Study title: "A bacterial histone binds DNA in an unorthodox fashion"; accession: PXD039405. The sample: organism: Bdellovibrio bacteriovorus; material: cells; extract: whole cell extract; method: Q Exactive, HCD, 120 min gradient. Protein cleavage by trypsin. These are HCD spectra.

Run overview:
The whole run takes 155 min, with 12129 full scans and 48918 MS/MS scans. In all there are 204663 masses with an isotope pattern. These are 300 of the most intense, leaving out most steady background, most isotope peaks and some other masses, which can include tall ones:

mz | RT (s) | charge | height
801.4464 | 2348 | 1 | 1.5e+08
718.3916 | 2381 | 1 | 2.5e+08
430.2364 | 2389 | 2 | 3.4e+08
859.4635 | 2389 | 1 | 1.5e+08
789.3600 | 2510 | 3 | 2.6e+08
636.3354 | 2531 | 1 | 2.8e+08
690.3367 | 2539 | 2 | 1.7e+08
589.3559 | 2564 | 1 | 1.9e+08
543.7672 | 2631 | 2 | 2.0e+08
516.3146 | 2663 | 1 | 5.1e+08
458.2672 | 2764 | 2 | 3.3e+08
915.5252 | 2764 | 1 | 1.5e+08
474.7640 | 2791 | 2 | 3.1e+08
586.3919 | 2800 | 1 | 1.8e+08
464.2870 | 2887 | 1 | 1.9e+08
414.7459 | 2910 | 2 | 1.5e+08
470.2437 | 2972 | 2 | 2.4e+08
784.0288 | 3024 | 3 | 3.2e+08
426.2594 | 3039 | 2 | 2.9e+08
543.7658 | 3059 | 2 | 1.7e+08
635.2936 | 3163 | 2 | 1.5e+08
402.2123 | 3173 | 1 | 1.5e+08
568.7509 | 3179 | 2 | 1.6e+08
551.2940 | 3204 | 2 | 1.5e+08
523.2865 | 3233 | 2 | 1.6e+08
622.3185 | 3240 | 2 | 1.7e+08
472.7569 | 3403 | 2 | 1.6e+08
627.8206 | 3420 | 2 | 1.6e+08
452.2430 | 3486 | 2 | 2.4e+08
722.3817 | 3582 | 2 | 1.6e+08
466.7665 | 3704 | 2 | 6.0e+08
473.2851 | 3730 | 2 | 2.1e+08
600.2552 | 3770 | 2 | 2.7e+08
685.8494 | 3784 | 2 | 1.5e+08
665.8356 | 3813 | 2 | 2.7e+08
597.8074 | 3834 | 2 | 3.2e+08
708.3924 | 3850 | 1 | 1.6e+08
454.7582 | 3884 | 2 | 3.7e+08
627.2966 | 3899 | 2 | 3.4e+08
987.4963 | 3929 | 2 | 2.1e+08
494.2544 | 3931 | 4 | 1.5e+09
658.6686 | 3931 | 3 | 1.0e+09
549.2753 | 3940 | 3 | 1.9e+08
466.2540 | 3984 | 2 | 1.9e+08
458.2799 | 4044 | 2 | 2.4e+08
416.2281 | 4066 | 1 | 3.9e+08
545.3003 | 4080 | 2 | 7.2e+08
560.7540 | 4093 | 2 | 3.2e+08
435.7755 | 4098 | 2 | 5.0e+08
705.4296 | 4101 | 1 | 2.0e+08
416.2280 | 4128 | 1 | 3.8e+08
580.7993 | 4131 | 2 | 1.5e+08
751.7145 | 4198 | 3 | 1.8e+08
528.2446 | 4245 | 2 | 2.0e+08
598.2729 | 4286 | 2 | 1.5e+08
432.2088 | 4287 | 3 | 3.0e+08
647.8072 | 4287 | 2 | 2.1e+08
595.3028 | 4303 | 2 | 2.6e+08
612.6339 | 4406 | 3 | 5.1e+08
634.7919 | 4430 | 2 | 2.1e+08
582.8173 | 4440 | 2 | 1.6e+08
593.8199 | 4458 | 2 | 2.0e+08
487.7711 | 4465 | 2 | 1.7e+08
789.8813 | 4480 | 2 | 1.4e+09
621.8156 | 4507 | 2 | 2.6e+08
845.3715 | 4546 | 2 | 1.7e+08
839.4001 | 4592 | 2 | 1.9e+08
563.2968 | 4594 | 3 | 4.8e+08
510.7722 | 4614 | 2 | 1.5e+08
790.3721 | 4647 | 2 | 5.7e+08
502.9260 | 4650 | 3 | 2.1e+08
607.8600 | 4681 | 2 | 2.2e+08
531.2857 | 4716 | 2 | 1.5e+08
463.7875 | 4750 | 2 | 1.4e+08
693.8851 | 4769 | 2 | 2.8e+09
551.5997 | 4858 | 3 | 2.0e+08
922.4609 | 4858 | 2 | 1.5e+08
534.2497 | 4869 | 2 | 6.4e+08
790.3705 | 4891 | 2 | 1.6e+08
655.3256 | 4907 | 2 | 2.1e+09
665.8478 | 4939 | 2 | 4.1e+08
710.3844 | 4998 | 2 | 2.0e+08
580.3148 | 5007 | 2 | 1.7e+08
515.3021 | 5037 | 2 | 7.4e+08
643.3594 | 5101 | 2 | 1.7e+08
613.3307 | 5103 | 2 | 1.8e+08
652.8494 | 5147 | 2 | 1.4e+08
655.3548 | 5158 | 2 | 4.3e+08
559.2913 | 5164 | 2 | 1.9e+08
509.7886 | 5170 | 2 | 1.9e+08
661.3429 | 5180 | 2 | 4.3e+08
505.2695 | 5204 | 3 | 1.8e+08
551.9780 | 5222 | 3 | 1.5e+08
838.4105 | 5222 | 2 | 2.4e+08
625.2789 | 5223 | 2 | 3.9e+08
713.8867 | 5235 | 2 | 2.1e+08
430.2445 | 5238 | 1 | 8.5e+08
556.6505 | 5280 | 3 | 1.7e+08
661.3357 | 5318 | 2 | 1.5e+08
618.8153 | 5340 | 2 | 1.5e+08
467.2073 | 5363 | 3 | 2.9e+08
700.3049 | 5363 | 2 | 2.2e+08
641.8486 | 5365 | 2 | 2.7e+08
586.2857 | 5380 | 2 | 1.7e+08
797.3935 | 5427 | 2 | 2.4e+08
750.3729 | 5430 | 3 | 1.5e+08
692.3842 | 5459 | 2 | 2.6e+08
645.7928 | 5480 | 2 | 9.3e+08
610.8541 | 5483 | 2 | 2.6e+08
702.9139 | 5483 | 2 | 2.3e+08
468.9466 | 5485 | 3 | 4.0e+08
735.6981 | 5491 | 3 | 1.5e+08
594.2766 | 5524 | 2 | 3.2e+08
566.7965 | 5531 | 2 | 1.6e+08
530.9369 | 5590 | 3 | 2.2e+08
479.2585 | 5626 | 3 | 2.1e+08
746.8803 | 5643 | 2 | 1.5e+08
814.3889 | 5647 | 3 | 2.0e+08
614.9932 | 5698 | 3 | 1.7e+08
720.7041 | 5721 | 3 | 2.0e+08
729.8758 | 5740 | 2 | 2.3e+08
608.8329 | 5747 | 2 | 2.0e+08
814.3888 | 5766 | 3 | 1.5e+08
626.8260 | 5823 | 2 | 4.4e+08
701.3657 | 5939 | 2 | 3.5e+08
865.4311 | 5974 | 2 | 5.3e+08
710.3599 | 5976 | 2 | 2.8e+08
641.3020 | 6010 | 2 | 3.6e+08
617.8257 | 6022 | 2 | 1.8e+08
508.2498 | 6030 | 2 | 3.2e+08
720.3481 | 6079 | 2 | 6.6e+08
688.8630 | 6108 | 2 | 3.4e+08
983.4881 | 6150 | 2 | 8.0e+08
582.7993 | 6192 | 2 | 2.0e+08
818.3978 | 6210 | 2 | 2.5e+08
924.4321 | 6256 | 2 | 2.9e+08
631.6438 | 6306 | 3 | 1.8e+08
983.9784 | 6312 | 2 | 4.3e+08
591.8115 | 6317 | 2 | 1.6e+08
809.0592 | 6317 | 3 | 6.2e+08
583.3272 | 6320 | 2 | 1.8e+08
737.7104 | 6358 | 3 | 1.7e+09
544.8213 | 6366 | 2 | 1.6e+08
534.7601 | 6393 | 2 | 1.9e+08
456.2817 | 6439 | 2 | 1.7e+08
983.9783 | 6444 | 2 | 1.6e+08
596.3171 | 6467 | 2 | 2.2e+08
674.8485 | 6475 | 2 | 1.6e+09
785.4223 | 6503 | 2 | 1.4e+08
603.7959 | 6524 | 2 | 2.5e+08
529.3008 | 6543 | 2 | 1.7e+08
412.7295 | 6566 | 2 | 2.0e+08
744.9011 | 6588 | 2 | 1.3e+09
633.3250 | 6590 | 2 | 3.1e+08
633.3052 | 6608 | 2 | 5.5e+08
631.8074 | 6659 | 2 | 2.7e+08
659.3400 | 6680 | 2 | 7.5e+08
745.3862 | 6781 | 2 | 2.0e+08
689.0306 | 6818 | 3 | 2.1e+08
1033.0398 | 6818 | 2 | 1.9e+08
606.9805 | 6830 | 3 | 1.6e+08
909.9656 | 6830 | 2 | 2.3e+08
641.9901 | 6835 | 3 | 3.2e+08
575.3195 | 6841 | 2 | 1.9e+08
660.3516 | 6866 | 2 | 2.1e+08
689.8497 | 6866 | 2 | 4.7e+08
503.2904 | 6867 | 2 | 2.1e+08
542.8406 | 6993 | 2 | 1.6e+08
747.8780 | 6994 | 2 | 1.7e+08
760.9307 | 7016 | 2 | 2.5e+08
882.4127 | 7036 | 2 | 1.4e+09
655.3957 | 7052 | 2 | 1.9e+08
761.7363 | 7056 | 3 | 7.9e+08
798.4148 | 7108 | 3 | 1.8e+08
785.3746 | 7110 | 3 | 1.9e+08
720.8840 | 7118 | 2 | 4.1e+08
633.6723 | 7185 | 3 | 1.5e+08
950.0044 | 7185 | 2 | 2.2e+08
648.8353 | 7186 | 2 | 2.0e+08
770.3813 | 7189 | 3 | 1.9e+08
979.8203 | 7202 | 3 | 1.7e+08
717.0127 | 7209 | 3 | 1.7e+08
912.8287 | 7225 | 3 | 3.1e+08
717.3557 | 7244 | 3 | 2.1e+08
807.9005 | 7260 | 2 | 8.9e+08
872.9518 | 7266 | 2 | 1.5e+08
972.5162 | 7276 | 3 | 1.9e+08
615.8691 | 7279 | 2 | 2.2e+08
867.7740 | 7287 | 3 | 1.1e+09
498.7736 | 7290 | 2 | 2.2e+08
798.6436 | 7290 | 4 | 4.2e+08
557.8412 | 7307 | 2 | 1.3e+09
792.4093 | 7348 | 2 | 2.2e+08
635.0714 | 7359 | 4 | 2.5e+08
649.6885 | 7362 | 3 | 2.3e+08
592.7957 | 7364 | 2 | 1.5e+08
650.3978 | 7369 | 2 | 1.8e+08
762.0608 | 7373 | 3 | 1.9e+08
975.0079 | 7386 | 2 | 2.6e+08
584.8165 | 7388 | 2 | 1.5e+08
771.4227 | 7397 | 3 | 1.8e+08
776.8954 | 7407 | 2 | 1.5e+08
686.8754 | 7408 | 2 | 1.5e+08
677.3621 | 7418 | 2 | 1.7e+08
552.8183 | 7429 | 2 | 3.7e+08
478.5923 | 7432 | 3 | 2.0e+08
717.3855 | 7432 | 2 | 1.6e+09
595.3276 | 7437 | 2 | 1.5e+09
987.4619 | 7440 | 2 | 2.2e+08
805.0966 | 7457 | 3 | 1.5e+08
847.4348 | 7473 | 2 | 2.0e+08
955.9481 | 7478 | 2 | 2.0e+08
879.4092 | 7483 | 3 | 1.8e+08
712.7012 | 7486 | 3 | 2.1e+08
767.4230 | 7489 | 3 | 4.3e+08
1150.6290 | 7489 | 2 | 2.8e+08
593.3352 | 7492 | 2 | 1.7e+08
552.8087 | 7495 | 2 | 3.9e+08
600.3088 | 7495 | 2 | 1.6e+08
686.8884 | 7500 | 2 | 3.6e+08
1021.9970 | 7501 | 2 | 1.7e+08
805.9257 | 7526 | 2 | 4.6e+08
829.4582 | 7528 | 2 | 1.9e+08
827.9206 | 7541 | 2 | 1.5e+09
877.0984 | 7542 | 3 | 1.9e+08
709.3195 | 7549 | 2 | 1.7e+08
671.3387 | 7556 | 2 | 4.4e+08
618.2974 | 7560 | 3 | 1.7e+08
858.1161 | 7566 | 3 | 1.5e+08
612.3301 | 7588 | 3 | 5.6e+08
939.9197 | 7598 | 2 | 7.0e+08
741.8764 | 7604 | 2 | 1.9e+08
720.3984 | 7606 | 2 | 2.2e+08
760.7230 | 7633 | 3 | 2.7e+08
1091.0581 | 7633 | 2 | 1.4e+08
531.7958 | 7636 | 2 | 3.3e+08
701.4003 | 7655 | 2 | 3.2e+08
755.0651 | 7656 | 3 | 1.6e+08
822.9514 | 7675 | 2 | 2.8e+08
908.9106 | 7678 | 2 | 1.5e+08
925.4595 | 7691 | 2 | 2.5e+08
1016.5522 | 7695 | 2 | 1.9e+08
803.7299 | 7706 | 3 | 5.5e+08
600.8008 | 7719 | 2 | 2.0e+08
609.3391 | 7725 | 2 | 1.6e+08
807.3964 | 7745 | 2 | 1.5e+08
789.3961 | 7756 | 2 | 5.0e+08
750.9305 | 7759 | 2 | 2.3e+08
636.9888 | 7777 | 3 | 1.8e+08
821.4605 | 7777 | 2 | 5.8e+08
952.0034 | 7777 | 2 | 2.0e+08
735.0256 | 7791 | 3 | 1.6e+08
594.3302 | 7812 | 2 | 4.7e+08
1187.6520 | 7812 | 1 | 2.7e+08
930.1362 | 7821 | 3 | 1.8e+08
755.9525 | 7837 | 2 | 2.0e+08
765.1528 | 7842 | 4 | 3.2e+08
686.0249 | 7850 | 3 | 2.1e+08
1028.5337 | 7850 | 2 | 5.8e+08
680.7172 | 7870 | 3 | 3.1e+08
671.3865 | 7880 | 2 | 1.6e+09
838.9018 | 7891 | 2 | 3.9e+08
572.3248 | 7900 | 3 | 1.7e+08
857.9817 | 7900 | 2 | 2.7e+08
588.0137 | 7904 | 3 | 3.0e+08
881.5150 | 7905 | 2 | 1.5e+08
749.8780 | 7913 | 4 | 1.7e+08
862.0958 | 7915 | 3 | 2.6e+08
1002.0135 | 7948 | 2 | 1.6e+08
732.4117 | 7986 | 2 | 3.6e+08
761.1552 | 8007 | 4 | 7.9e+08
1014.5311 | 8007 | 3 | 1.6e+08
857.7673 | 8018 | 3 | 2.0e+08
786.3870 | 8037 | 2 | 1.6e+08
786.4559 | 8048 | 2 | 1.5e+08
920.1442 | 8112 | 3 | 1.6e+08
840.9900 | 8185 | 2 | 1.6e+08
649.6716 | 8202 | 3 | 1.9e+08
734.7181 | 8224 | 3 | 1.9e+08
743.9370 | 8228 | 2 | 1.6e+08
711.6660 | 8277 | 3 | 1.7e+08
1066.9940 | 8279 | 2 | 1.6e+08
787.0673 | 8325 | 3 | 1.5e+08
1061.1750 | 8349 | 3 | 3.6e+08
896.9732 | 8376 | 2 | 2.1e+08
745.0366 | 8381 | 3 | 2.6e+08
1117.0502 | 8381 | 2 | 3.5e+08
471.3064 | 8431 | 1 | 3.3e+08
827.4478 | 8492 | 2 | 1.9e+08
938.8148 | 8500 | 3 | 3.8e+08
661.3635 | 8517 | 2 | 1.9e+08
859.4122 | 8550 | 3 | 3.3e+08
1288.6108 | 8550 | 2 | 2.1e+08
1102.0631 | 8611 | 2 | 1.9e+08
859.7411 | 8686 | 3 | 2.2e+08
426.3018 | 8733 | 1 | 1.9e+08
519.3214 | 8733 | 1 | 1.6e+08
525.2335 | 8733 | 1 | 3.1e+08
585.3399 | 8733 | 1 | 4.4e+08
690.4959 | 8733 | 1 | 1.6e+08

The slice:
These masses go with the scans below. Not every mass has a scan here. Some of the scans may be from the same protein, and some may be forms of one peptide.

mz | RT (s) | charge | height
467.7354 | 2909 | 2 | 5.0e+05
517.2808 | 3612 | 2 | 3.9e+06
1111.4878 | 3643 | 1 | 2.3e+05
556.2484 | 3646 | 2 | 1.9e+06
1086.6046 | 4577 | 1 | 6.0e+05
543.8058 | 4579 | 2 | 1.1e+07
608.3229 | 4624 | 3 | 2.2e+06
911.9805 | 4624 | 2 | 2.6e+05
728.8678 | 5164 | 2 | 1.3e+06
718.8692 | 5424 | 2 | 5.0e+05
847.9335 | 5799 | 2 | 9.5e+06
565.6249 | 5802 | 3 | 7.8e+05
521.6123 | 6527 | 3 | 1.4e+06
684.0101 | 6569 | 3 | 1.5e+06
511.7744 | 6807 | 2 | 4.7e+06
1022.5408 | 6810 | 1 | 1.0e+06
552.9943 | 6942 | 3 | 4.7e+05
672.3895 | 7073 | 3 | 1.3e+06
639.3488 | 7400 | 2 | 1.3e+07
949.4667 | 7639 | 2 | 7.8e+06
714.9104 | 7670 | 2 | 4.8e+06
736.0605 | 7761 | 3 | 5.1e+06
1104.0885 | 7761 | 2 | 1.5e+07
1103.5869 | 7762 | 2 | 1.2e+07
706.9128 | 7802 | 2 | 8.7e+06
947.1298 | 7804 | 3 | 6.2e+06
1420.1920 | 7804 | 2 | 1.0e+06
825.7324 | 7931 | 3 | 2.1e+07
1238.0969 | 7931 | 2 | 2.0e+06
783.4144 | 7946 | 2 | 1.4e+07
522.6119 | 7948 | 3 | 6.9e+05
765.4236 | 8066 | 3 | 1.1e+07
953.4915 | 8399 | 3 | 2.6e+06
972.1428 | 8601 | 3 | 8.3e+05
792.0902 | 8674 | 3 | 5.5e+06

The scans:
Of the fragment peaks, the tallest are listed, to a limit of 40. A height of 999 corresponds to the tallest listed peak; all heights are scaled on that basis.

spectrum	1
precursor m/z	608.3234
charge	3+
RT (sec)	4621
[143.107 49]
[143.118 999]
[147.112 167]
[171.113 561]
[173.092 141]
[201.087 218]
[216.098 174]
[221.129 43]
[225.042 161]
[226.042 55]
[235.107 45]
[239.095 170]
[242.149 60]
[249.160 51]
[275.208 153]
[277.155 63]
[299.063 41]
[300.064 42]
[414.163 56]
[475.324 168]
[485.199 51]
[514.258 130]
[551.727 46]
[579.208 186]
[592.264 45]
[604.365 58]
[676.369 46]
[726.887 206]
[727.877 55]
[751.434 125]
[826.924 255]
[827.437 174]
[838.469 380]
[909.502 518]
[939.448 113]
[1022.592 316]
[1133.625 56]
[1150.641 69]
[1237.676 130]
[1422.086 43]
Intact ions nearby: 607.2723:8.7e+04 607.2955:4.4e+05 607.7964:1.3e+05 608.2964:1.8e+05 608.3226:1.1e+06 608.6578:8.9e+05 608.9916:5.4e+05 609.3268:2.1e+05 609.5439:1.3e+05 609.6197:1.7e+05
What each peak is:
- a2, 143.118
- y1, 147.112
- b2, 171.113
- internal AE-CO, 173.092
- internal AE, 201.087
- internal TN, 216.098
- internal SF, 235.107
- b3, 242.149
- y2, 275.208
- y4, 475.324
- y5, 604.365
- y12^2, 676.369
- y13^2, 726.887
- y6, 751.434
- y15^2, 826.924
- y7, 838.469
- y8, 909.502
- y9, 1022.592
- y10-NH3, 1133.625
- y10, 1150.641
- y11, 1237.676
Interpretation: AVAETNSQLASFESIKK (prob. 0.99)

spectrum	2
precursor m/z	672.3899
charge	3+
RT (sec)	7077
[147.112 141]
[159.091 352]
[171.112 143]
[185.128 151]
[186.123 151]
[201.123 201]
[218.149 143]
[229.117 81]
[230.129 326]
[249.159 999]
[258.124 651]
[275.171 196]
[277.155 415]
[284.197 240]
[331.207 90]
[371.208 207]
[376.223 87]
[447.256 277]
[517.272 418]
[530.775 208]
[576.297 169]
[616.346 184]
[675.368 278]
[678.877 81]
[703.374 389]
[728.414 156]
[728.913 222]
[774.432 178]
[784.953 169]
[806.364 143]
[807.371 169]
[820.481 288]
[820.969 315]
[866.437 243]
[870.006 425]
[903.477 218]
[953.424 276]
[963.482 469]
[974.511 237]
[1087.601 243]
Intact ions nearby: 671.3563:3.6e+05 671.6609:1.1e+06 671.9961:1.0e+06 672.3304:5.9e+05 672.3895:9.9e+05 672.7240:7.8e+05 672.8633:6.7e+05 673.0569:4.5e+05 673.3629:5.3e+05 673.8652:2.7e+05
What each peak is:
- y1, 147.112
- y2-NH3, 201.123
- y2, 218.149
- a2, 249.159
- b2, 277.155
- internal IVA, 284.197
- b3, 376.223
- b4, 447.256
- y12^2, 678.877
- y13^2, 728.414
- y13^2 13C, 728.913
- y7, 774.432
- y14^2, 784.953
- y16^2, 870.006
Interpretation: YIVALVTLDRPTVENLAK (prob. 0.90)

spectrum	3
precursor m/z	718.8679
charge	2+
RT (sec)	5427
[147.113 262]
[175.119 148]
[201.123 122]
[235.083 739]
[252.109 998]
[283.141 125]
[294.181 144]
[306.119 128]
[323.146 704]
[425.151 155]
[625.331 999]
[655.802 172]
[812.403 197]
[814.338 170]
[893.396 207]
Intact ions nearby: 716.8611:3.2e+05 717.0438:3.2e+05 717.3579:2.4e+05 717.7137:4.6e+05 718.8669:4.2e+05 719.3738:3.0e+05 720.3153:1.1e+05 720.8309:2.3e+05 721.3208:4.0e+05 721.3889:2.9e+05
What each peak is:
- y1, 147.113
- b2-NH3, 235.083
- b2, 252.109
- y2, 294.181
- b3-NH3, 306.119
- b3, 323.146
- y5, 625.331
- b7, 812.403
Interpretation: NHAYLNVPAYFK (prob. 0.90)

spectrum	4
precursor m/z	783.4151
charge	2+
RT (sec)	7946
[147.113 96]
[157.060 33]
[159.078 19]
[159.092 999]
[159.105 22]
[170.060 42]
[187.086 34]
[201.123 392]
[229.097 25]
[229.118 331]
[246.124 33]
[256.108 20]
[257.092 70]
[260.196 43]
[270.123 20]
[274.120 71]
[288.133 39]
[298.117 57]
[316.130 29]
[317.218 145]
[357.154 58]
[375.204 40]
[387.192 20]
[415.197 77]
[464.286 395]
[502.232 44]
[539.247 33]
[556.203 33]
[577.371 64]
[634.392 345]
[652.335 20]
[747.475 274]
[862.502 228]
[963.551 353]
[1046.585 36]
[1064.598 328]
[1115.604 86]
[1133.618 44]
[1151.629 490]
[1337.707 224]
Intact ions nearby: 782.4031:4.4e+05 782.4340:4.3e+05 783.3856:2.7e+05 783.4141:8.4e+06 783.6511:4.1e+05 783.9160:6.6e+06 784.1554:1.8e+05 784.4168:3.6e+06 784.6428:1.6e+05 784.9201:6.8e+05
What each peak is:
- y1, 147.113
- W immonium, 159.092
- a2, 201.123
- b2, 229.118
- internal WS-CO, 246.124
- internal WS-H2O, 256.108
- y2, 260.196
- internal WS, 274.120
- internal EW-CO, 288.133
- internal EW-H2O, 298.117
- internal EW, 316.130
- y3, 317.218
- internal GIFG, 375.204
- b3, 415.197
- y4, 464.286
- b4, 502.232
- y5, 577.371
- y6, 634.392
- y7, 747.475
- y8, 862.502
- y9, 963.551
- y10-H2O, 1046.585
- y10, 1064.598
- y11-H2O, 1133.618
- y11, 1151.629
- y12, 1337.707
Interpretation: VEWSTTDLGIFGIK (prob. 0.99)

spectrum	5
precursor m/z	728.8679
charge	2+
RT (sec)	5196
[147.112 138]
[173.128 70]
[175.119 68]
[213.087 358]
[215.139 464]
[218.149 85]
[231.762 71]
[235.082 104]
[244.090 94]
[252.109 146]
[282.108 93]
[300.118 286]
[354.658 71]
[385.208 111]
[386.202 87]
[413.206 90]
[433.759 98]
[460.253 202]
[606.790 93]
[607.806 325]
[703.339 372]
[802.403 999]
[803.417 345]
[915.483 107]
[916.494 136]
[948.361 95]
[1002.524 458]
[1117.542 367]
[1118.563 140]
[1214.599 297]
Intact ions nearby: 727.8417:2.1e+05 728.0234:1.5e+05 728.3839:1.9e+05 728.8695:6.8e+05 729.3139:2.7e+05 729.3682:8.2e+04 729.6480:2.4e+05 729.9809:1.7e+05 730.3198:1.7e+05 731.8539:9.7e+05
What each peak is:
- y1, 175.119
- internal PD, 213.087
- a2, 215.139
- internal PDS-H2O, 282.108
- internal PDS, 300.118
- internal IPDS, 413.206
- y4, 460.253
- y11^2, 607.806
- y6, 703.339
- y7, 802.403
- y8, 915.483
- y9, 1002.524
- y10, 1117.542
- y11, 1214.599
Interpretation: EIPDSIVNESTPR (prob. 0.99)

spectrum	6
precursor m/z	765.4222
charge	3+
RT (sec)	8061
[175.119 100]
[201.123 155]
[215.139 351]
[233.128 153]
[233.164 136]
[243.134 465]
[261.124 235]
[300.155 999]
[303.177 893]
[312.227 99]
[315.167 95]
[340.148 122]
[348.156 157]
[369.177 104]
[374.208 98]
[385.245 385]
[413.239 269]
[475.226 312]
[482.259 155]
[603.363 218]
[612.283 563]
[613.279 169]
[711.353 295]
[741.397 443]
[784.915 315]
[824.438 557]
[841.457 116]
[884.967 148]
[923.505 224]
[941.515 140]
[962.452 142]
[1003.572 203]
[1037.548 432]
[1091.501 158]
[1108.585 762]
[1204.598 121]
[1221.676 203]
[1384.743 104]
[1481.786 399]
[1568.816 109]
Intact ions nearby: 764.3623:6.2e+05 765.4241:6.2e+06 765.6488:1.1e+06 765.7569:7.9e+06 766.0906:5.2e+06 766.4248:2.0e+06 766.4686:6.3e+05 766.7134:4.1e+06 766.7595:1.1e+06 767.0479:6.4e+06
What each peak is:
- y1, 175.119
- internal LS, 201.123
- a2, 215.139
- internal PY-CO, 233.128
- b2, 243.134
- internal PY, 261.124
- b3, 300.155
- y2, 303.177
- internal VLV, 312.227
- internal SPY, 348.156
- internal PYI, 374.208
- a4, 385.245
- b4, 413.239
- y4, 475.226
- y5, 612.283
- y6, 711.353
- y13^2, 741.397
- y14^2, 784.915
- y7, 824.438
- y15^2, 841.457
- y16^2, 884.967
- y8, 923.505
- y17^2, 941.515
- y9, 1037.548
- y10, 1108.585
- y11, 1221.676
- y12, 1384.743
- y13, 1481.786
- y14, 1568.816
Interpretation: LEGLLSLSPYIANVLVHGDQR (prob. 0.99)

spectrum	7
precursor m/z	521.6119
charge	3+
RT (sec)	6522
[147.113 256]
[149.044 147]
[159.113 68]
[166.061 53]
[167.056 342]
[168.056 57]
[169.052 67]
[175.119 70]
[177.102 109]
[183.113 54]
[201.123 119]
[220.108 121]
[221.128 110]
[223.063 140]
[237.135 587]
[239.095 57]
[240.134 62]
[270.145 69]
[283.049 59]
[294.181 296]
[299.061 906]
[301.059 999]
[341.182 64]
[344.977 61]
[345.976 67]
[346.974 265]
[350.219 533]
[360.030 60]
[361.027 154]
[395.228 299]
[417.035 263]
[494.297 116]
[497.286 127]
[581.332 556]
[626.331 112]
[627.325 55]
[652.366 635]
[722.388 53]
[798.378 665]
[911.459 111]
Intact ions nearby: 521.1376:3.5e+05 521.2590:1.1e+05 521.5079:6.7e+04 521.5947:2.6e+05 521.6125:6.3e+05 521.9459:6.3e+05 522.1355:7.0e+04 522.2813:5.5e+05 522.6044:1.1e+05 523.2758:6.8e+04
What each peak is:
- y1, 147.113
- internal VT-H2O, 183.113
- internal VT, 201.123
- b2, 237.135
- y2, 294.181
- b3, 350.219
- y3, 395.228
- y4, 494.297
- b4, 497.286
- y5, 581.332
- b5, 626.331
- y6, 652.366
- b7, 798.378
- b8, 911.459
Interpretation: VHIFEGDLASVTFK (prob. 0.99)

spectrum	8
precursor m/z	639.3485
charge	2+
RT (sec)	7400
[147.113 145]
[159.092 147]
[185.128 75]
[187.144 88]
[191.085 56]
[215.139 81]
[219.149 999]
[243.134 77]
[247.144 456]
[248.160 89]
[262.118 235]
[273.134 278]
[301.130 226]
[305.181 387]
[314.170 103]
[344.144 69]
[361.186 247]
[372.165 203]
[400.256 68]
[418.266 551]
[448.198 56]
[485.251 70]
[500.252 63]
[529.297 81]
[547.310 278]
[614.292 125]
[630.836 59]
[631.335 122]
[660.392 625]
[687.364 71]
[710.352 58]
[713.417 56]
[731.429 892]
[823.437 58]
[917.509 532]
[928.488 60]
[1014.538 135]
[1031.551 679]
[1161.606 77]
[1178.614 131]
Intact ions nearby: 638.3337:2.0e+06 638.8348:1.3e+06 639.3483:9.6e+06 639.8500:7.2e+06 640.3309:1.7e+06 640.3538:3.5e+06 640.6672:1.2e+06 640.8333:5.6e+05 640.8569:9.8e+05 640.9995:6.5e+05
What each peak is:
- y1, 147.113
- W immonium, 159.092
- internal AL, 185.128
- internal LE-CO, 215.139
- a2, 219.149
- internal LE, 243.134
- b2, 247.144
- y2, 248.160
- internal FN, 262.118
- internal NW-CO, 273.134
- internal NW, 301.130
- y3, 305.181
- internal ALE, 314.170
- b3, 361.186
- internal NWA, 372.165
- y4-H2O, 400.256
- y4, 418.266
- internal FNW, 448.198
- internal NWAL, 485.251
- internal WALE, 500.252
- y5-H2O, 529.297
- y5, 547.310
- precursor-NH3^2, 630.836
- y6, 660.392
- y7-H2O, 713.417
- y7, 731.429
- y8, 917.509
- y9, 1031.551
- y10, 1178.614
Interpretation: VFNWALEIGTK (prob. 0.99)

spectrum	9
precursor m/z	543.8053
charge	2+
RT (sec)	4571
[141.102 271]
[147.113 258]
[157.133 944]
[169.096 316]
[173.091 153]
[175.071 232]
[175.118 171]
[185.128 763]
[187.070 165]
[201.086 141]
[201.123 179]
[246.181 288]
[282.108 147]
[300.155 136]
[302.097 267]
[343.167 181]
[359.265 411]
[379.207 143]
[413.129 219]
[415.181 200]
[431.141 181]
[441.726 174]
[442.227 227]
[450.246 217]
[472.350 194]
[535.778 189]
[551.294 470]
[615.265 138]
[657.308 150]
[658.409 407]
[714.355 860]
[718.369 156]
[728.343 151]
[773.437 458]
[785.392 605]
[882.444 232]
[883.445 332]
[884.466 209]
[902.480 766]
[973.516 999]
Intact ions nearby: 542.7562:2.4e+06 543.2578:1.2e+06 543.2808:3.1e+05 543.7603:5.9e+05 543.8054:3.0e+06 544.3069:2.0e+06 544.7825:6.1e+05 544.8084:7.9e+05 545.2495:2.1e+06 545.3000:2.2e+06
What each peak is:
- y1, 147.113
- a2, 157.133
- internal AE-CO, 173.091
- b2, 185.128
- internal GE, 187.070
- internal AE, 201.086
- y2, 246.181
- internal GEI, 300.155
- internal EDG, 302.097
- y3, 359.265
- internal DGEI, 415.181
- internal EDGE, 431.141
- y4, 472.350
- b6, 615.265
- y6, 658.409
- b7, 728.343
- y7, 773.437
- y8-H2O, 884.466
- y8, 902.480
- y9, 973.516
Interpretation: IAEDGEILVK (prob. 0.99)

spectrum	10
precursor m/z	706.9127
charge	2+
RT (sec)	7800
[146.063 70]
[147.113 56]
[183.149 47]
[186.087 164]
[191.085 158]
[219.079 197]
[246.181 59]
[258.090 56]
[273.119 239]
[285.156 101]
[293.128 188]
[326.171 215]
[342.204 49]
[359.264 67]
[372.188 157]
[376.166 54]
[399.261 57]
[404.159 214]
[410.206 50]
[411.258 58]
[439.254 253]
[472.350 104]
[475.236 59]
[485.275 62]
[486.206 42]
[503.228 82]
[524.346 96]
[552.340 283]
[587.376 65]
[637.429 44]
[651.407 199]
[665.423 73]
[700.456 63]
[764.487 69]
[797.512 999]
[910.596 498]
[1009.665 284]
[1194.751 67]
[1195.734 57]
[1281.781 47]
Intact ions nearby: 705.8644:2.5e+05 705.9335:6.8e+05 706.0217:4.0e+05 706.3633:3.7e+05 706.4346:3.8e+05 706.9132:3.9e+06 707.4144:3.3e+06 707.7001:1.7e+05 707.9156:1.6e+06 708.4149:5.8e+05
What each peak is:
- y1, 147.113
- internal GQ, 186.087
- a2, 191.085
- b2, 219.079
- y2, 246.181
- b3-H2O, 258.090
- internal SGQ, 273.119
- internal GQV, 285.156
- internal PLD, 326.171
- internal LDL, 342.204
- y3, 359.264
- internal SGQV, 372.188
- a4, 376.166
- y7^2, 399.261
- b4, 404.159
- internal LPLD, 439.254
- y4, 472.350
- a5, 475.236
- b5-NH3, 486.206
- b5, 503.228
- internal PLDLL, 552.340
- y5, 587.376
- internal PLDLLV, 651.407
- y6, 700.456
- y7, 797.512
- y8, 910.596
- y9, 1009.665
- y11, 1194.751
- y12, 1281.781
Interpretation: MSGQVLPLDLLVK (prob. 0.99)

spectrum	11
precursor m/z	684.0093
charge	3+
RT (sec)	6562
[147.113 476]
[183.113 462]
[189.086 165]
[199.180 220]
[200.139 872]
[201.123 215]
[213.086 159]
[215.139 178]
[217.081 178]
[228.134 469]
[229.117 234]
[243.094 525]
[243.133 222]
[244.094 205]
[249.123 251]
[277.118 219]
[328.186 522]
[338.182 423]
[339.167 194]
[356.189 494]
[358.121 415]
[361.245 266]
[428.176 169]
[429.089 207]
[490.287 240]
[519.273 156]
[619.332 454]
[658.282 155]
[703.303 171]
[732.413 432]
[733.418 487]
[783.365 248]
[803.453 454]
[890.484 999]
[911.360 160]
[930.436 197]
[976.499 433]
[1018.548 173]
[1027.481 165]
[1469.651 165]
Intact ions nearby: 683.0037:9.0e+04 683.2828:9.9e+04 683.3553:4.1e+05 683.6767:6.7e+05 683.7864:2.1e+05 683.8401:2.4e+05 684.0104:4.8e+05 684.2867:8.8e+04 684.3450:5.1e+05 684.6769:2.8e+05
What each peak is:
- y1, 147.113
- internal SE-CO, 189.086
- a2, 200.139
- internal TL, 215.139
- internal SE, 217.081
- b2, 228.134
- internal LE, 243.133
- internal FT, 249.123
- internal EF, 277.118
- b3-H2O, 338.182
- b3-NH3, 339.167
- b3, 356.189
- y3, 361.245
- internal PGGSE, 428.176
- y4, 490.287
- y5, 619.332
- y6, 732.413
- y6 13C, 733.418
- b8, 783.365
- y7, 803.453
- y8, 890.484
- b9, 930.436
- y9, 1018.548
Interpretation: QVQPGGSEFTQSALEETLK at M+1 (prob. 0.99)

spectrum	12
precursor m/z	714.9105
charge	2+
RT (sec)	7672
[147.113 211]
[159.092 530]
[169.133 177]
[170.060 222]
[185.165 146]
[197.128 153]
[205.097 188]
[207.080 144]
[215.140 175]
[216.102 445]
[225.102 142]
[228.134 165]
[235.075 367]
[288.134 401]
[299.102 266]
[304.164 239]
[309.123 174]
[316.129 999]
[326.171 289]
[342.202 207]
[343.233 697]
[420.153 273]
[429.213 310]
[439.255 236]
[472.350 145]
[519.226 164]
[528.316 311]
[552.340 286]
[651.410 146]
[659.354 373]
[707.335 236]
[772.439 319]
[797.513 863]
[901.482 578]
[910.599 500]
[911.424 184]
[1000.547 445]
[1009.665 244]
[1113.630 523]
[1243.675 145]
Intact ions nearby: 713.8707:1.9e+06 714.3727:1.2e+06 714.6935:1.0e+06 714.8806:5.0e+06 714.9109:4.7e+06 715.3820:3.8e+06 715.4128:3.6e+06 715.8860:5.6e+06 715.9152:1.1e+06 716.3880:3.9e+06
Compared with scan 10, this peptide measures about 16.00 Da heavier. Recurring here: that scan's y1, y4, y7, y8 and y9. Shifted by that mass: that scan's b2 to 235.075, b4 to 420.153, b5 to 519.226.
What each peak is:
- y1, 147.113
- a2, 207.080
- b2, 235.075
- internal PLD, 326.171
- internal LDL, 342.202
- b4, 420.153
- internal LPLD, 439.255
- y4, 472.350
- b5, 519.226
- internal PLDLL, 552.340
- internal PLDLLV, 651.410
- y7, 797.513
- y8, 910.599
- y9, 1009.665
Interpretation: M[Oxidation]SGQVLPLDLLVK (prob. 0.99)

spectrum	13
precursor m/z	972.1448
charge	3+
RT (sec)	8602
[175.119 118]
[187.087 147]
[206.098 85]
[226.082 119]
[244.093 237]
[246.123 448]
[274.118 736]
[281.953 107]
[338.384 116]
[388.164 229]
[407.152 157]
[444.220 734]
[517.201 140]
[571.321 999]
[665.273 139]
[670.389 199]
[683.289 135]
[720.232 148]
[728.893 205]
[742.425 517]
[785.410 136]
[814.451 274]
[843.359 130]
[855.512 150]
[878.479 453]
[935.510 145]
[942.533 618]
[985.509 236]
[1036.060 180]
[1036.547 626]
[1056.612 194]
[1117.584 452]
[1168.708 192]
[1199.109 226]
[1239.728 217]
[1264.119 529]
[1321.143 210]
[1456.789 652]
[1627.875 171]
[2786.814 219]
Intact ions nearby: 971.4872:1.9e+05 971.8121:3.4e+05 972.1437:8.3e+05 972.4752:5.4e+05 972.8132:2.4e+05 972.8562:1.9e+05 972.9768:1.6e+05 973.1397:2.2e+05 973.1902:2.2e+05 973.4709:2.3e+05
What each peak is:
- y1, 175.119
- internal NE-H2O, 226.082
- internal NE, 244.093
- a2, 246.123
- b2, 274.118
- b3, 388.164
- y4, 444.220
- b4, 517.201
- y14^2, 728.893
- y7, 742.425
- y8, 855.512
- y17^2, 878.479
- y9, 942.533
- y20^2, 1036.060
- y21^2, 1117.584
- y11, 1168.708
- y22^2, 1199.109
- y12, 1239.728
- y14, 1456.789
Interpretation: SWNEYYSDIEAVGC[Carbamidomethyl]ALLSLGIKPGDR at M+1 (prob. 0.99)

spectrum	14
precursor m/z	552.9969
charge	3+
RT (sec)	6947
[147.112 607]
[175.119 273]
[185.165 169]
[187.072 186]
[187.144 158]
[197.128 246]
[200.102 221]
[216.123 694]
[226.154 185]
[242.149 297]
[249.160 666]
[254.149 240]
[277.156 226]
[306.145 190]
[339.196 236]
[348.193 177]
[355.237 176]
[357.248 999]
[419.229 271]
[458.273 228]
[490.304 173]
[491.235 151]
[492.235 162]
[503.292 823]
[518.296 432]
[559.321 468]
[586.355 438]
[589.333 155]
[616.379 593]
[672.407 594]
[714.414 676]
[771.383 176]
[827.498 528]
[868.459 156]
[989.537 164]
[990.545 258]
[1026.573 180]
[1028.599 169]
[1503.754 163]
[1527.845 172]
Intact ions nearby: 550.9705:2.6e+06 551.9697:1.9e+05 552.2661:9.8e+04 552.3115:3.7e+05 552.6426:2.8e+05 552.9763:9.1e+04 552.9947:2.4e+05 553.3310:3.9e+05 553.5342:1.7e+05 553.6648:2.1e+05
What each peak is:
- y1, 147.112
- internal AAV, 242.149
- a2, 249.160
- b2, 277.156
- internal YAA, 306.145
- b3, 348.193
- y3, 357.248
- b4, 419.229
- a5, 490.304
- b5, 518.296
- y5, 586.355
- y6, 714.414
- y7, 827.498
Interpretation: IYAAVIAQIQTQPLK (prob. 0.99)

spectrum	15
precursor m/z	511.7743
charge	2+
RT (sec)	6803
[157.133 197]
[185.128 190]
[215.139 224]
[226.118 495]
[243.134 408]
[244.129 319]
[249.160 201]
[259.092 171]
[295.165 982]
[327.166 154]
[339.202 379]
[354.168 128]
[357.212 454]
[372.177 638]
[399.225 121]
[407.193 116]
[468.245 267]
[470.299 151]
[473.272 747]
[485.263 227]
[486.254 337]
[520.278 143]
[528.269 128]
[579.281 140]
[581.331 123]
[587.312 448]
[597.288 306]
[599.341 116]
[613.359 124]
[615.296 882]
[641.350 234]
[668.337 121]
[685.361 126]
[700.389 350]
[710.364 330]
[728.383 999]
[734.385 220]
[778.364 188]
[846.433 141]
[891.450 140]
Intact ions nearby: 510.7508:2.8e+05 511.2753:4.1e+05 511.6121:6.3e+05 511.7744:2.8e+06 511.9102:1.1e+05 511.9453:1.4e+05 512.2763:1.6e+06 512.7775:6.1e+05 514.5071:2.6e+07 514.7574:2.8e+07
What each peak is:
- internal IE-CO, 215.139
- b2-H2O, 226.118
- internal IE, 243.134
- b2, 244.129
- internal EE, 259.092
- y2, 295.165
- b3-H2O, 339.202
- internal IEE-H2O, 354.168
- b3, 357.212
- internal IEE, 372.177
- b4-H2O, 468.245
- internal IEEL, 485.263
- b4, 486.254
- b5-H2O, 597.288
- b5, 615.296
- a6, 700.389
- b6-H2O, 710.364
- b6, 728.383
- b7, 891.450
Interpretation: DKIEELYL (prob. 0.99)

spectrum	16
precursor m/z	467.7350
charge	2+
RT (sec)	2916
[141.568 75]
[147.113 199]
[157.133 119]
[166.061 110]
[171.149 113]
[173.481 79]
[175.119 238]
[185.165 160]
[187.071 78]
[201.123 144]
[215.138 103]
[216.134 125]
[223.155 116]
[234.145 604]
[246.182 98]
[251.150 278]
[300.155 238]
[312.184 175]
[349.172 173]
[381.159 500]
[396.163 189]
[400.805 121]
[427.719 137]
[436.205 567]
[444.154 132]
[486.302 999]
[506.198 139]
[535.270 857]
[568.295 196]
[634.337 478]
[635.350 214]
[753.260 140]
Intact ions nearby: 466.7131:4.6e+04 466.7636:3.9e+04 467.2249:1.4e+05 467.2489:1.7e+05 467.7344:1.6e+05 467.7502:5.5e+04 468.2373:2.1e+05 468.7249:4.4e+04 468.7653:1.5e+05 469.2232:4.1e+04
What each peak is: nothing assigned
Interpretation: unassigned

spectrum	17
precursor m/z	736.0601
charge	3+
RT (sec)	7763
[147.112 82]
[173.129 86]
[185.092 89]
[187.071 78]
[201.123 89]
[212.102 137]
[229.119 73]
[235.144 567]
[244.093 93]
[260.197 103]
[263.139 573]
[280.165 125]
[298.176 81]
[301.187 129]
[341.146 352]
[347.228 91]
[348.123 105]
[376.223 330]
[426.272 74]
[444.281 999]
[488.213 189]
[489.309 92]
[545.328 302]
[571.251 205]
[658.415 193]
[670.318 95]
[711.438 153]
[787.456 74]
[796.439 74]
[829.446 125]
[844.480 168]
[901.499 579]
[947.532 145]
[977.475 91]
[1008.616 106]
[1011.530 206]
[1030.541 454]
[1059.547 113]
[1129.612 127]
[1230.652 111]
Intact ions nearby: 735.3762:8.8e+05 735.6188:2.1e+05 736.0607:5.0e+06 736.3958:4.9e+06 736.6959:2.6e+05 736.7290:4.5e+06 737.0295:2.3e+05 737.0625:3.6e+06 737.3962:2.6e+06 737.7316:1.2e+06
What each peak is:
- y1, 147.112
- internal TV-CO, 173.129
- internal PS, 185.092
- internal EG, 187.071
- internal TV, 201.123
- internal PN, 212.102
- internal VE, 229.119
- a2, 235.144
- internal NE, 244.093
- y2, 260.197
- b2, 263.139
- internal PSL-H2O, 280.165
- internal PSL, 298.176
- internal PNE, 341.146
- y3, 347.228
- b3, 376.223
- y4-H2O, 426.272
- y4, 444.281
- internal PNEF, 488.213
- b4, 489.309
- y5, 545.328
- y6, 658.415
- y7, 787.456
- b7, 829.446
- y8, 844.480
- y9, 901.499
- y10, 1030.541
- b9-H2O, 1059.547
- y11, 1129.612
- y12, 1230.652
Interpretation: YVILPNEFTVEGGELTPSLK (prob. 0.99)

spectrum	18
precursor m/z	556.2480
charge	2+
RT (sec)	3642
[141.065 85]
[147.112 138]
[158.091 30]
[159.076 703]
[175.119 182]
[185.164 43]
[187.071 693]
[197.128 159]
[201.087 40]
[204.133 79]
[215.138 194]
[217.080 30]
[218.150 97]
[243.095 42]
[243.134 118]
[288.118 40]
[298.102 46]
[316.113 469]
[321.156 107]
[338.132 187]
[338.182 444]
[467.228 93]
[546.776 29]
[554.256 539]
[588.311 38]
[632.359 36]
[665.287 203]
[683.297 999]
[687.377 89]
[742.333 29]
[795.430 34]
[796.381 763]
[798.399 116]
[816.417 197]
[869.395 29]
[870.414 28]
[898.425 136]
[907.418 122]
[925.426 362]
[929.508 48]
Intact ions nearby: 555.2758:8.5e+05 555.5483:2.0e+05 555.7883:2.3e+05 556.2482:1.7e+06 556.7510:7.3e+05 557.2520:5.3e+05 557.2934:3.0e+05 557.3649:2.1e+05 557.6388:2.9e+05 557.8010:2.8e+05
What each peak is:
- y1-NH3, 158.091
- a2, 159.076
- y1, 175.119
- b2, 187.071
- internal AE, 201.087
- internal EI-CO, 215.138
- internal ES, 217.080
- internal EI, 243.134
- a3, 288.118
- b3-H2O, 298.102
- b3, 316.113
- y2-NH3, 321.156
- y2, 338.182
- y3, 467.228
- y4, 554.256
- y5-H2O, 665.287
- y5, 683.297
- y6, 796.381
- y7-H2O, 907.418
- y7, 925.426
Interpretation: DAEIESEYR (prob. 0.99)

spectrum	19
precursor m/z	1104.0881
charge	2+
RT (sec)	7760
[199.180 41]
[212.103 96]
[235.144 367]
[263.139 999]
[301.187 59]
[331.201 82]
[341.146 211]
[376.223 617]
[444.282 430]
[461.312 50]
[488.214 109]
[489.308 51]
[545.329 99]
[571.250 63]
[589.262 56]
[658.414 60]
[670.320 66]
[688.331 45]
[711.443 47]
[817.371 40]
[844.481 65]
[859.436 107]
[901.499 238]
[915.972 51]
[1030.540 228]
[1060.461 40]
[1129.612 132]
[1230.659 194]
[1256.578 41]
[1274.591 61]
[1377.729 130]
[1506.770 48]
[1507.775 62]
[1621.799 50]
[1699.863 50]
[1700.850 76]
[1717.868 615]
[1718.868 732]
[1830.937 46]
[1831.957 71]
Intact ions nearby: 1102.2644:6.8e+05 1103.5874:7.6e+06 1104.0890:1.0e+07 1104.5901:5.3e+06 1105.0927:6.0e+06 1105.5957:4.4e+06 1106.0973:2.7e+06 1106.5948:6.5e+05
What each peak is:
- internal PN, 212.103
- a2, 235.144
- b2, 263.139
- internal PNE, 341.146
- b3, 376.223
- y4, 444.282
- a4, 461.312
- internal PNEF, 488.214
- b4, 489.308
- y5, 545.329
- internal PNEFT, 589.262
- y6, 658.414
- internal PNEFTV, 688.331
- y8, 844.481
- y16^2, 859.436
- y9, 901.499
- y17^2, 915.972
- y10, 1030.540
- y11, 1129.612
- y12, 1230.659
- y13, 1377.729
- y14, 1506.770
- y14 13C, 1507.775
- y16-H2O, 1699.863
- y16-NH3, 1700.850
- y16, 1717.868
- y16 13C, 1718.868
- y17, 1830.937
Interpretation: YVILPNEFTVEGGELTPSLK at M+1 (prob. 0.99)

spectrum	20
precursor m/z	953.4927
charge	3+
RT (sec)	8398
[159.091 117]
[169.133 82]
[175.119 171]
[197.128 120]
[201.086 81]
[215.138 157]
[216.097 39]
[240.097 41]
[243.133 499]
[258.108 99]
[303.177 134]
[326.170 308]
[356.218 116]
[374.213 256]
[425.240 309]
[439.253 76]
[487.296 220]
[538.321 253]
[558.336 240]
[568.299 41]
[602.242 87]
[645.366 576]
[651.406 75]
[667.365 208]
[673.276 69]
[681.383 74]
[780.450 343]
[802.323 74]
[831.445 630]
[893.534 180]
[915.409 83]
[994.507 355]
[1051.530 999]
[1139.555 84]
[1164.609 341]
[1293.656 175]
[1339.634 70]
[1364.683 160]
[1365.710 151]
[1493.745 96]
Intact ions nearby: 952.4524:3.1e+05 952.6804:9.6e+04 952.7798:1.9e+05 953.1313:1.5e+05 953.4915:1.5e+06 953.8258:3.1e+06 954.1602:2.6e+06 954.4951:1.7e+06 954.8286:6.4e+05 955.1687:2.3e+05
What each peak is:
- W immonium, 159.091
- internal PV-CO, 169.133
- y1, 175.119
- internal PV, 197.128
- internal EA, 201.086
- a2, 215.138
- internal SQ, 216.097
- internal QE-H2O, 240.097
- b2, 243.133
- internal QE, 258.108
- y2, 303.177
- internal PVE, 326.170
- b3, 356.218
- y3, 374.213
- internal PVEV, 425.240
- internal EIPV, 439.253
- y4, 487.296
- internal PVEVI, 538.321
- y5, 558.336
- y6, 645.366
- b6, 681.383
- b7, 780.450
- y7, 831.445
- b8, 893.534
- y8, 994.507
- y9, 1051.530
- y10, 1164.609
- y11, 1293.656
- y12, 1364.683
- b12, 1365.710
- y13, 1493.745
Interpretation: LEIPVEVISQEQEAELGYWSALAQR (prob. 0.90)

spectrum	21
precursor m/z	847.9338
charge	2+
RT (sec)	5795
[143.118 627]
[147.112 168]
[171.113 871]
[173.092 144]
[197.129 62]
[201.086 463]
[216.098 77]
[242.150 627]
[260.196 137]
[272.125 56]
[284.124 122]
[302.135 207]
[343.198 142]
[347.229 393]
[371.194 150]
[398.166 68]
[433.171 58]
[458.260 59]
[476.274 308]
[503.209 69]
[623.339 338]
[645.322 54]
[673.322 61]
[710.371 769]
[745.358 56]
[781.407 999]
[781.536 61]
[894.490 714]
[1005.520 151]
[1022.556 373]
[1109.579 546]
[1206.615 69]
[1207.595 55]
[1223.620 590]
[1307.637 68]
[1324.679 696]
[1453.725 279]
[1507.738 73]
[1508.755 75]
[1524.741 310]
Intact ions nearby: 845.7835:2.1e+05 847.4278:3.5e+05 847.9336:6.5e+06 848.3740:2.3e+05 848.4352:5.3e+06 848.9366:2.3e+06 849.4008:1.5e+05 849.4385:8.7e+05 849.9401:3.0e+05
Relative to scan 1, the neutral mass is about 128.10 Da lighter. The peaks in common include scan 1's b2, b3 and y1. Moved by the same mass: that scan's y4 to 347.229 (y3 here), y5 to 476.274 (y4 here), y6 to 623.339 (y5 here), y7 to 710.371 (y6 here), y8 to 781.407 (y7 here).
What each peak is:
- a2, 143.118
- y1, 147.112
- b2, 171.113
- internal AE-CO, 173.092
- internal AE, 201.086
- internal TN, 216.098
- b3, 242.150
- y2, 260.196
- internal AET-H2O, 284.124
- internal AET, 302.135
- a4, 343.198
- y3, 347.229
- b4, 371.194
- y4-H2O, 458.260
- y4, 476.274
- y5, 623.339
- a7, 645.322
- b7, 673.322
- y6, 710.371
- y7, 781.407
- y8, 894.490
- y9-NH3, 1005.520
- y9, 1022.556
- y10, 1109.579
- y11-NH3, 1206.615
- y11, 1223.620
- y12-NH3, 1307.637
- y12, 1324.679
- y13, 1453.725
- y14-NH3, 1507.738
- y14, 1524.741
Interpretation: AVAETNSQLASFESIK (prob. 0.99)

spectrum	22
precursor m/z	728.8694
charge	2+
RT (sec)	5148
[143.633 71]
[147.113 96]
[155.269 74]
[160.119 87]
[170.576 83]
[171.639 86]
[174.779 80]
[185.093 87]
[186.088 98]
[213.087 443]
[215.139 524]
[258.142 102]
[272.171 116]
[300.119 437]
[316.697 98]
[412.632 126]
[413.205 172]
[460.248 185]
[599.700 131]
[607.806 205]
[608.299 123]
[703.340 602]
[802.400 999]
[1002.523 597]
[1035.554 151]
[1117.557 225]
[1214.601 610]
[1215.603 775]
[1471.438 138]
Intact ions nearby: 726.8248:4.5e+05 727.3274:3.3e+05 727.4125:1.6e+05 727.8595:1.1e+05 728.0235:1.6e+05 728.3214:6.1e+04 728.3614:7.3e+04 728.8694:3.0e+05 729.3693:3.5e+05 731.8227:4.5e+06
The same precursor as scan 5. The peaks in common include scan 5's y4, y6, y7, y9, y10, y11 and y11^2.
What each peak is:
- internal PD-CO, 185.093
- internal PD, 213.087
- a2, 215.139
- y2, 272.171
- internal PDS, 300.119
- internal IPDS, 413.205
- y4, 460.248
- y11^2, 607.806
- y6, 703.340
- y7, 802.400
- y9, 1002.523
- y10, 1117.557
- y11, 1214.601
- y11 13C, 1215.603
Interpretation: EIPDSIVNESTPR (prob. 0.99)

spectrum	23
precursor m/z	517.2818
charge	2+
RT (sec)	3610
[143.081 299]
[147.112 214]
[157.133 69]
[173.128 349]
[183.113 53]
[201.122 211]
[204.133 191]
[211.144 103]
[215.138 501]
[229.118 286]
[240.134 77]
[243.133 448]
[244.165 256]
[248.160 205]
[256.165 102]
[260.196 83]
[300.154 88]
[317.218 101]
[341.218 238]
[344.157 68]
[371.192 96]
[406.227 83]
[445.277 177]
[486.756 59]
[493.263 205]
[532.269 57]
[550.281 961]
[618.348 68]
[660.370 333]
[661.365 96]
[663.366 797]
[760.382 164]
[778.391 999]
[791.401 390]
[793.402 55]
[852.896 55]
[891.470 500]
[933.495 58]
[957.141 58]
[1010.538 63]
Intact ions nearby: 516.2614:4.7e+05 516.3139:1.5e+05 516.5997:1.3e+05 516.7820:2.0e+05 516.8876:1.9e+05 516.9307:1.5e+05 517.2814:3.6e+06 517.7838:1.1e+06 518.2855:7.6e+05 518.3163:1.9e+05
What each peak is:
- b2, 143.081
- y1, 147.112
- internal LD-CO, 201.122
- internal LD, 229.118
- y2, 248.160
- b3, 256.165
- internal ALD, 300.154
- b4, 371.192
- y4, 406.227
- y5, 493.263
- y6-H2O, 532.269
- y6, 550.281
- y7, 663.366
- y8-H2O, 760.382
- y8, 778.391
- y9, 891.470
Interpretation: AALDLGSGTTK (prob. 0.99)

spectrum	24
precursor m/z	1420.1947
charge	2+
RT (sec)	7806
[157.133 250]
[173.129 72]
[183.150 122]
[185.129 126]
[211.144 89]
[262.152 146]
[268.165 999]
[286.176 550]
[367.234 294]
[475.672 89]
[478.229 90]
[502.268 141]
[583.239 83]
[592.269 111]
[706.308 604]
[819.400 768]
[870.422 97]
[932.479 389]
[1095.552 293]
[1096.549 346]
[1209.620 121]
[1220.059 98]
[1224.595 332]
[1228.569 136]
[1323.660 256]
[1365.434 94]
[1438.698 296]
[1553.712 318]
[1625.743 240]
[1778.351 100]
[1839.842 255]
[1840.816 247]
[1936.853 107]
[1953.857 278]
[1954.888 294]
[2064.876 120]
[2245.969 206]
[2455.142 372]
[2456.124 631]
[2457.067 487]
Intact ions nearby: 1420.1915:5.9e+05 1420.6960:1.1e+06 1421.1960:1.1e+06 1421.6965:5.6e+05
What each peak is:
- a2, 157.133
- internal PI-CO, 183.150
- b2, 185.129
- internal PI, 211.144
- y2, 262.152
- b3-H2O, 268.165
- b3, 286.176
- b4-H2O, 367.234
- y4, 478.229
- internal PIYQ, 502.268
- y5, 592.269
- y6, 706.308
- y7, 819.400
- y8, 932.479
- y9, 1095.552
- y9 13C, 1096.549
- y10, 1224.595
- y11, 1323.660
- y12, 1438.698
- y13, 1553.712
- y16, 1839.842
- y17-NH3, 1936.853
- y17, 1953.857
- y18-NH3, 2064.876
- y21, 2455.142
Interpretation: AITVPIYQNNTADDVEYILNNSESR (prob. 0.99)

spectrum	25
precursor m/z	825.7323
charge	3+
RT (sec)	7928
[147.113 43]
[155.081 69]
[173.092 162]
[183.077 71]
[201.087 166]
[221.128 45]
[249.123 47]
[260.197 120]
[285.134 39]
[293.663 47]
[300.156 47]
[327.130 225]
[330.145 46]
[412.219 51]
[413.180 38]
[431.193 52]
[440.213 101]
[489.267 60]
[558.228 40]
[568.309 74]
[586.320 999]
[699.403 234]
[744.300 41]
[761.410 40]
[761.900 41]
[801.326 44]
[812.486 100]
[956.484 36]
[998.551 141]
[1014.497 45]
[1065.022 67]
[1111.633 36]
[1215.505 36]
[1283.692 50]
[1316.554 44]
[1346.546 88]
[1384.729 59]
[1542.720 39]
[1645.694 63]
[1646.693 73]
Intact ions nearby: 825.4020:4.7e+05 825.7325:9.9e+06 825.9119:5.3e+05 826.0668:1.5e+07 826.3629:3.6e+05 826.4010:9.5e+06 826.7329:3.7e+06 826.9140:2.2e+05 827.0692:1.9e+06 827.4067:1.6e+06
What each peak is:
- y1, 147.113
- internal PG, 155.081
- a2, 173.092
- b2-H2O, 183.077
- b2, 201.087
- internal FT-CO, 221.128
- internal FT, 249.123
- y2, 260.197
- internal FH, 285.134
- y6^2, 293.663
- internal IGE, 300.156
- internal PGGD, 327.130
- b3-H2O, 330.145
- b4-H2O, 431.193
- internal PGGDL, 440.213
- y5, 489.267
- y6-H2O, 568.309
- y6, 586.320
- y7, 699.403
- y8, 812.486
- y18^2, 956.484
- y10, 998.551
- y11, 1111.633
- y13, 1283.692
- b12-H2O, 1346.546
- y14, 1384.729
- b15-H2O, 1645.694
- b15-H2O 13C, 1646.693
Interpretation: EAFTDGWFHTGDIGEILPGGDLK (prob. 0.99)

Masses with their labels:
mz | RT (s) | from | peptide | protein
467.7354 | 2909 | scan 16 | unknown | -
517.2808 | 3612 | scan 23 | AALDLGSGTTK | ppx
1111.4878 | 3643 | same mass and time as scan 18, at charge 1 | DAEIESEYR | ppx
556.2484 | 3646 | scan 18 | DAEIESEYR | ppx
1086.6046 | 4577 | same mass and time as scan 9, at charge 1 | IAEDGEILVK | Long-chain fatty-acid-CoA ligase (Q6MIK6)
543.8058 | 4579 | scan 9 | IAEDGEILVK | Long-chain fatty-acid-CoA ligase (Q6MIK6)
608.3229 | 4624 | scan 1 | AVAETNSQLASFESIKK | Long-chain fatty-acid-CoA ligase (Q6MIK6)
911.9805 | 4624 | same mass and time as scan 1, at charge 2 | AVAETNSQLASFESIKK | Long-chain fatty-acid-CoA ligase (Q6MIK6)
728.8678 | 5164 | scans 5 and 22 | EIPDSIVNESTPR | ppx
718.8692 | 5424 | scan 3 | NHAYLNVPAYFK | ppx
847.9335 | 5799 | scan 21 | AVAETNSQLASFESIK | Long-chain fatty-acid-CoA ligase (Q6MIK6)
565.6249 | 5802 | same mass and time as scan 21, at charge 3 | AVAETNSQLASFESIK | Long-chain fatty-acid-CoA ligase (Q6MIK6)
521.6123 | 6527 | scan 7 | VHIFEGDLASVTFK | ppx
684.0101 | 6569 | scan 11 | QVQPGGSEFTQSALEETLK at M+1 | ppx
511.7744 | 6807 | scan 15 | DKIEELYL | Long-chain fatty-acid-CoA ligase (Q6MIK6)
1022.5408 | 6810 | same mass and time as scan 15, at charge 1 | DKIEELYL | Long-chain fatty-acid-CoA ligase (Q6MIK6)
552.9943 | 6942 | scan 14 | IYAAVIAQIQTQPLK | Long-chain fatty-acid-CoA ligase (Q6MIK6)
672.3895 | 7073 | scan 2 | YIVALVTLDRPTVENLAK | Long-chain fatty-acid-CoA ligase (Q6MIK6)
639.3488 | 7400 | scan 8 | VFNWALEIGTK | Long-chain fatty-acid-CoA ligase (Q6MIK6)
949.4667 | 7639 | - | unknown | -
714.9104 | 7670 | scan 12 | M[Oxidation]SGQVLPLDLLVK | Long-chain fatty-acid-CoA ligase (Q6MIK6)
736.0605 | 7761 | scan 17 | YVILPNEFTVEGGELTPSLK | Long-chain fatty-acid-CoA ligase (Q6MIK6)
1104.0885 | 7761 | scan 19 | YVILPNEFTVEGGELTPSLK at M+1 | Long-chain fatty-acid-CoA ligase (Q6MIK6)
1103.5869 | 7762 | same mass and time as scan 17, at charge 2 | YVILPNEFTVEGGELTPSLK | Long-chain fatty-acid-CoA ligase (Q6MIK6)
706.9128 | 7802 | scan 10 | MSGQVLPLDLLVK | Long-chain fatty-acid-CoA ligase (Q6MIK6)
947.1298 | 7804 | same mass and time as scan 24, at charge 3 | AITVPIYQNNTADDVEYILNNSESR | Long-chain fatty-acid-CoA ligase (Q6MIK6)
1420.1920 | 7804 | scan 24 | AITVPIYQNNTADDVEYILNNSESR | Long-chain fatty-acid-CoA ligase (Q6MIK6)
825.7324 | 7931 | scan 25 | EAFTDGWFHTGDIGEILPGGDLK | Long-chain fatty-acid-CoA ligase (Q6MIK6)
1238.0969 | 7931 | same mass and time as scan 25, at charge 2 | EAFTDGWFHTGDIGEILPGGDLK | Long-chain fatty-acid-CoA ligase (Q6MIK6)
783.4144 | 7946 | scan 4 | VEWSTTDLGIFGIK | Long-chain fatty-acid-CoA ligase (Q6MIK6)
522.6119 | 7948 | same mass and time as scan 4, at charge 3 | VEWSTTDLGIFGIK | Long-chain fatty-acid-CoA ligase (Q6MIK6)
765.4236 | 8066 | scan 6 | LEGLLSLSPYIANVLVHGDQR | Long-chain fatty-acid-CoA ligase (Q6MIK6)
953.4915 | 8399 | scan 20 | LEIPVEVISQEQEAELGYWSALAQR | -
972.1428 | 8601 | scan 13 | SWNEYYSDIEAVGC[Carbamidomethyl]ALLSLGIKPGDR at M+1 | Long-chain fatty-acid-CoA ligase (Q6MIK6)
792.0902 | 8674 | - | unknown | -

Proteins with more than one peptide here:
- Scans 1, 2, 4, 6, 8, 9, 10, 12, 13, 14, 15, 17, 19, 21, 24 and 25: 14 peptides of Long-chain fatty-acid-CoA ligase (Bd3149, Q6MIK6). These scans cover residues 36-61, 70-108, 277-291, 294-304, 310-322, 404-413, 430-452, 474-494, 496-513, 538-574 and 586-593 of its 593 residues.
- Scans 3, 5, 7, 11, 18, 22 and 23: 6 peptides of Ppx protein (ppx, Q6MMU8). These scans cover residues 25-35, 72-84, 177-190, 224-235, 257-275 and 282-290 of its 329 residues.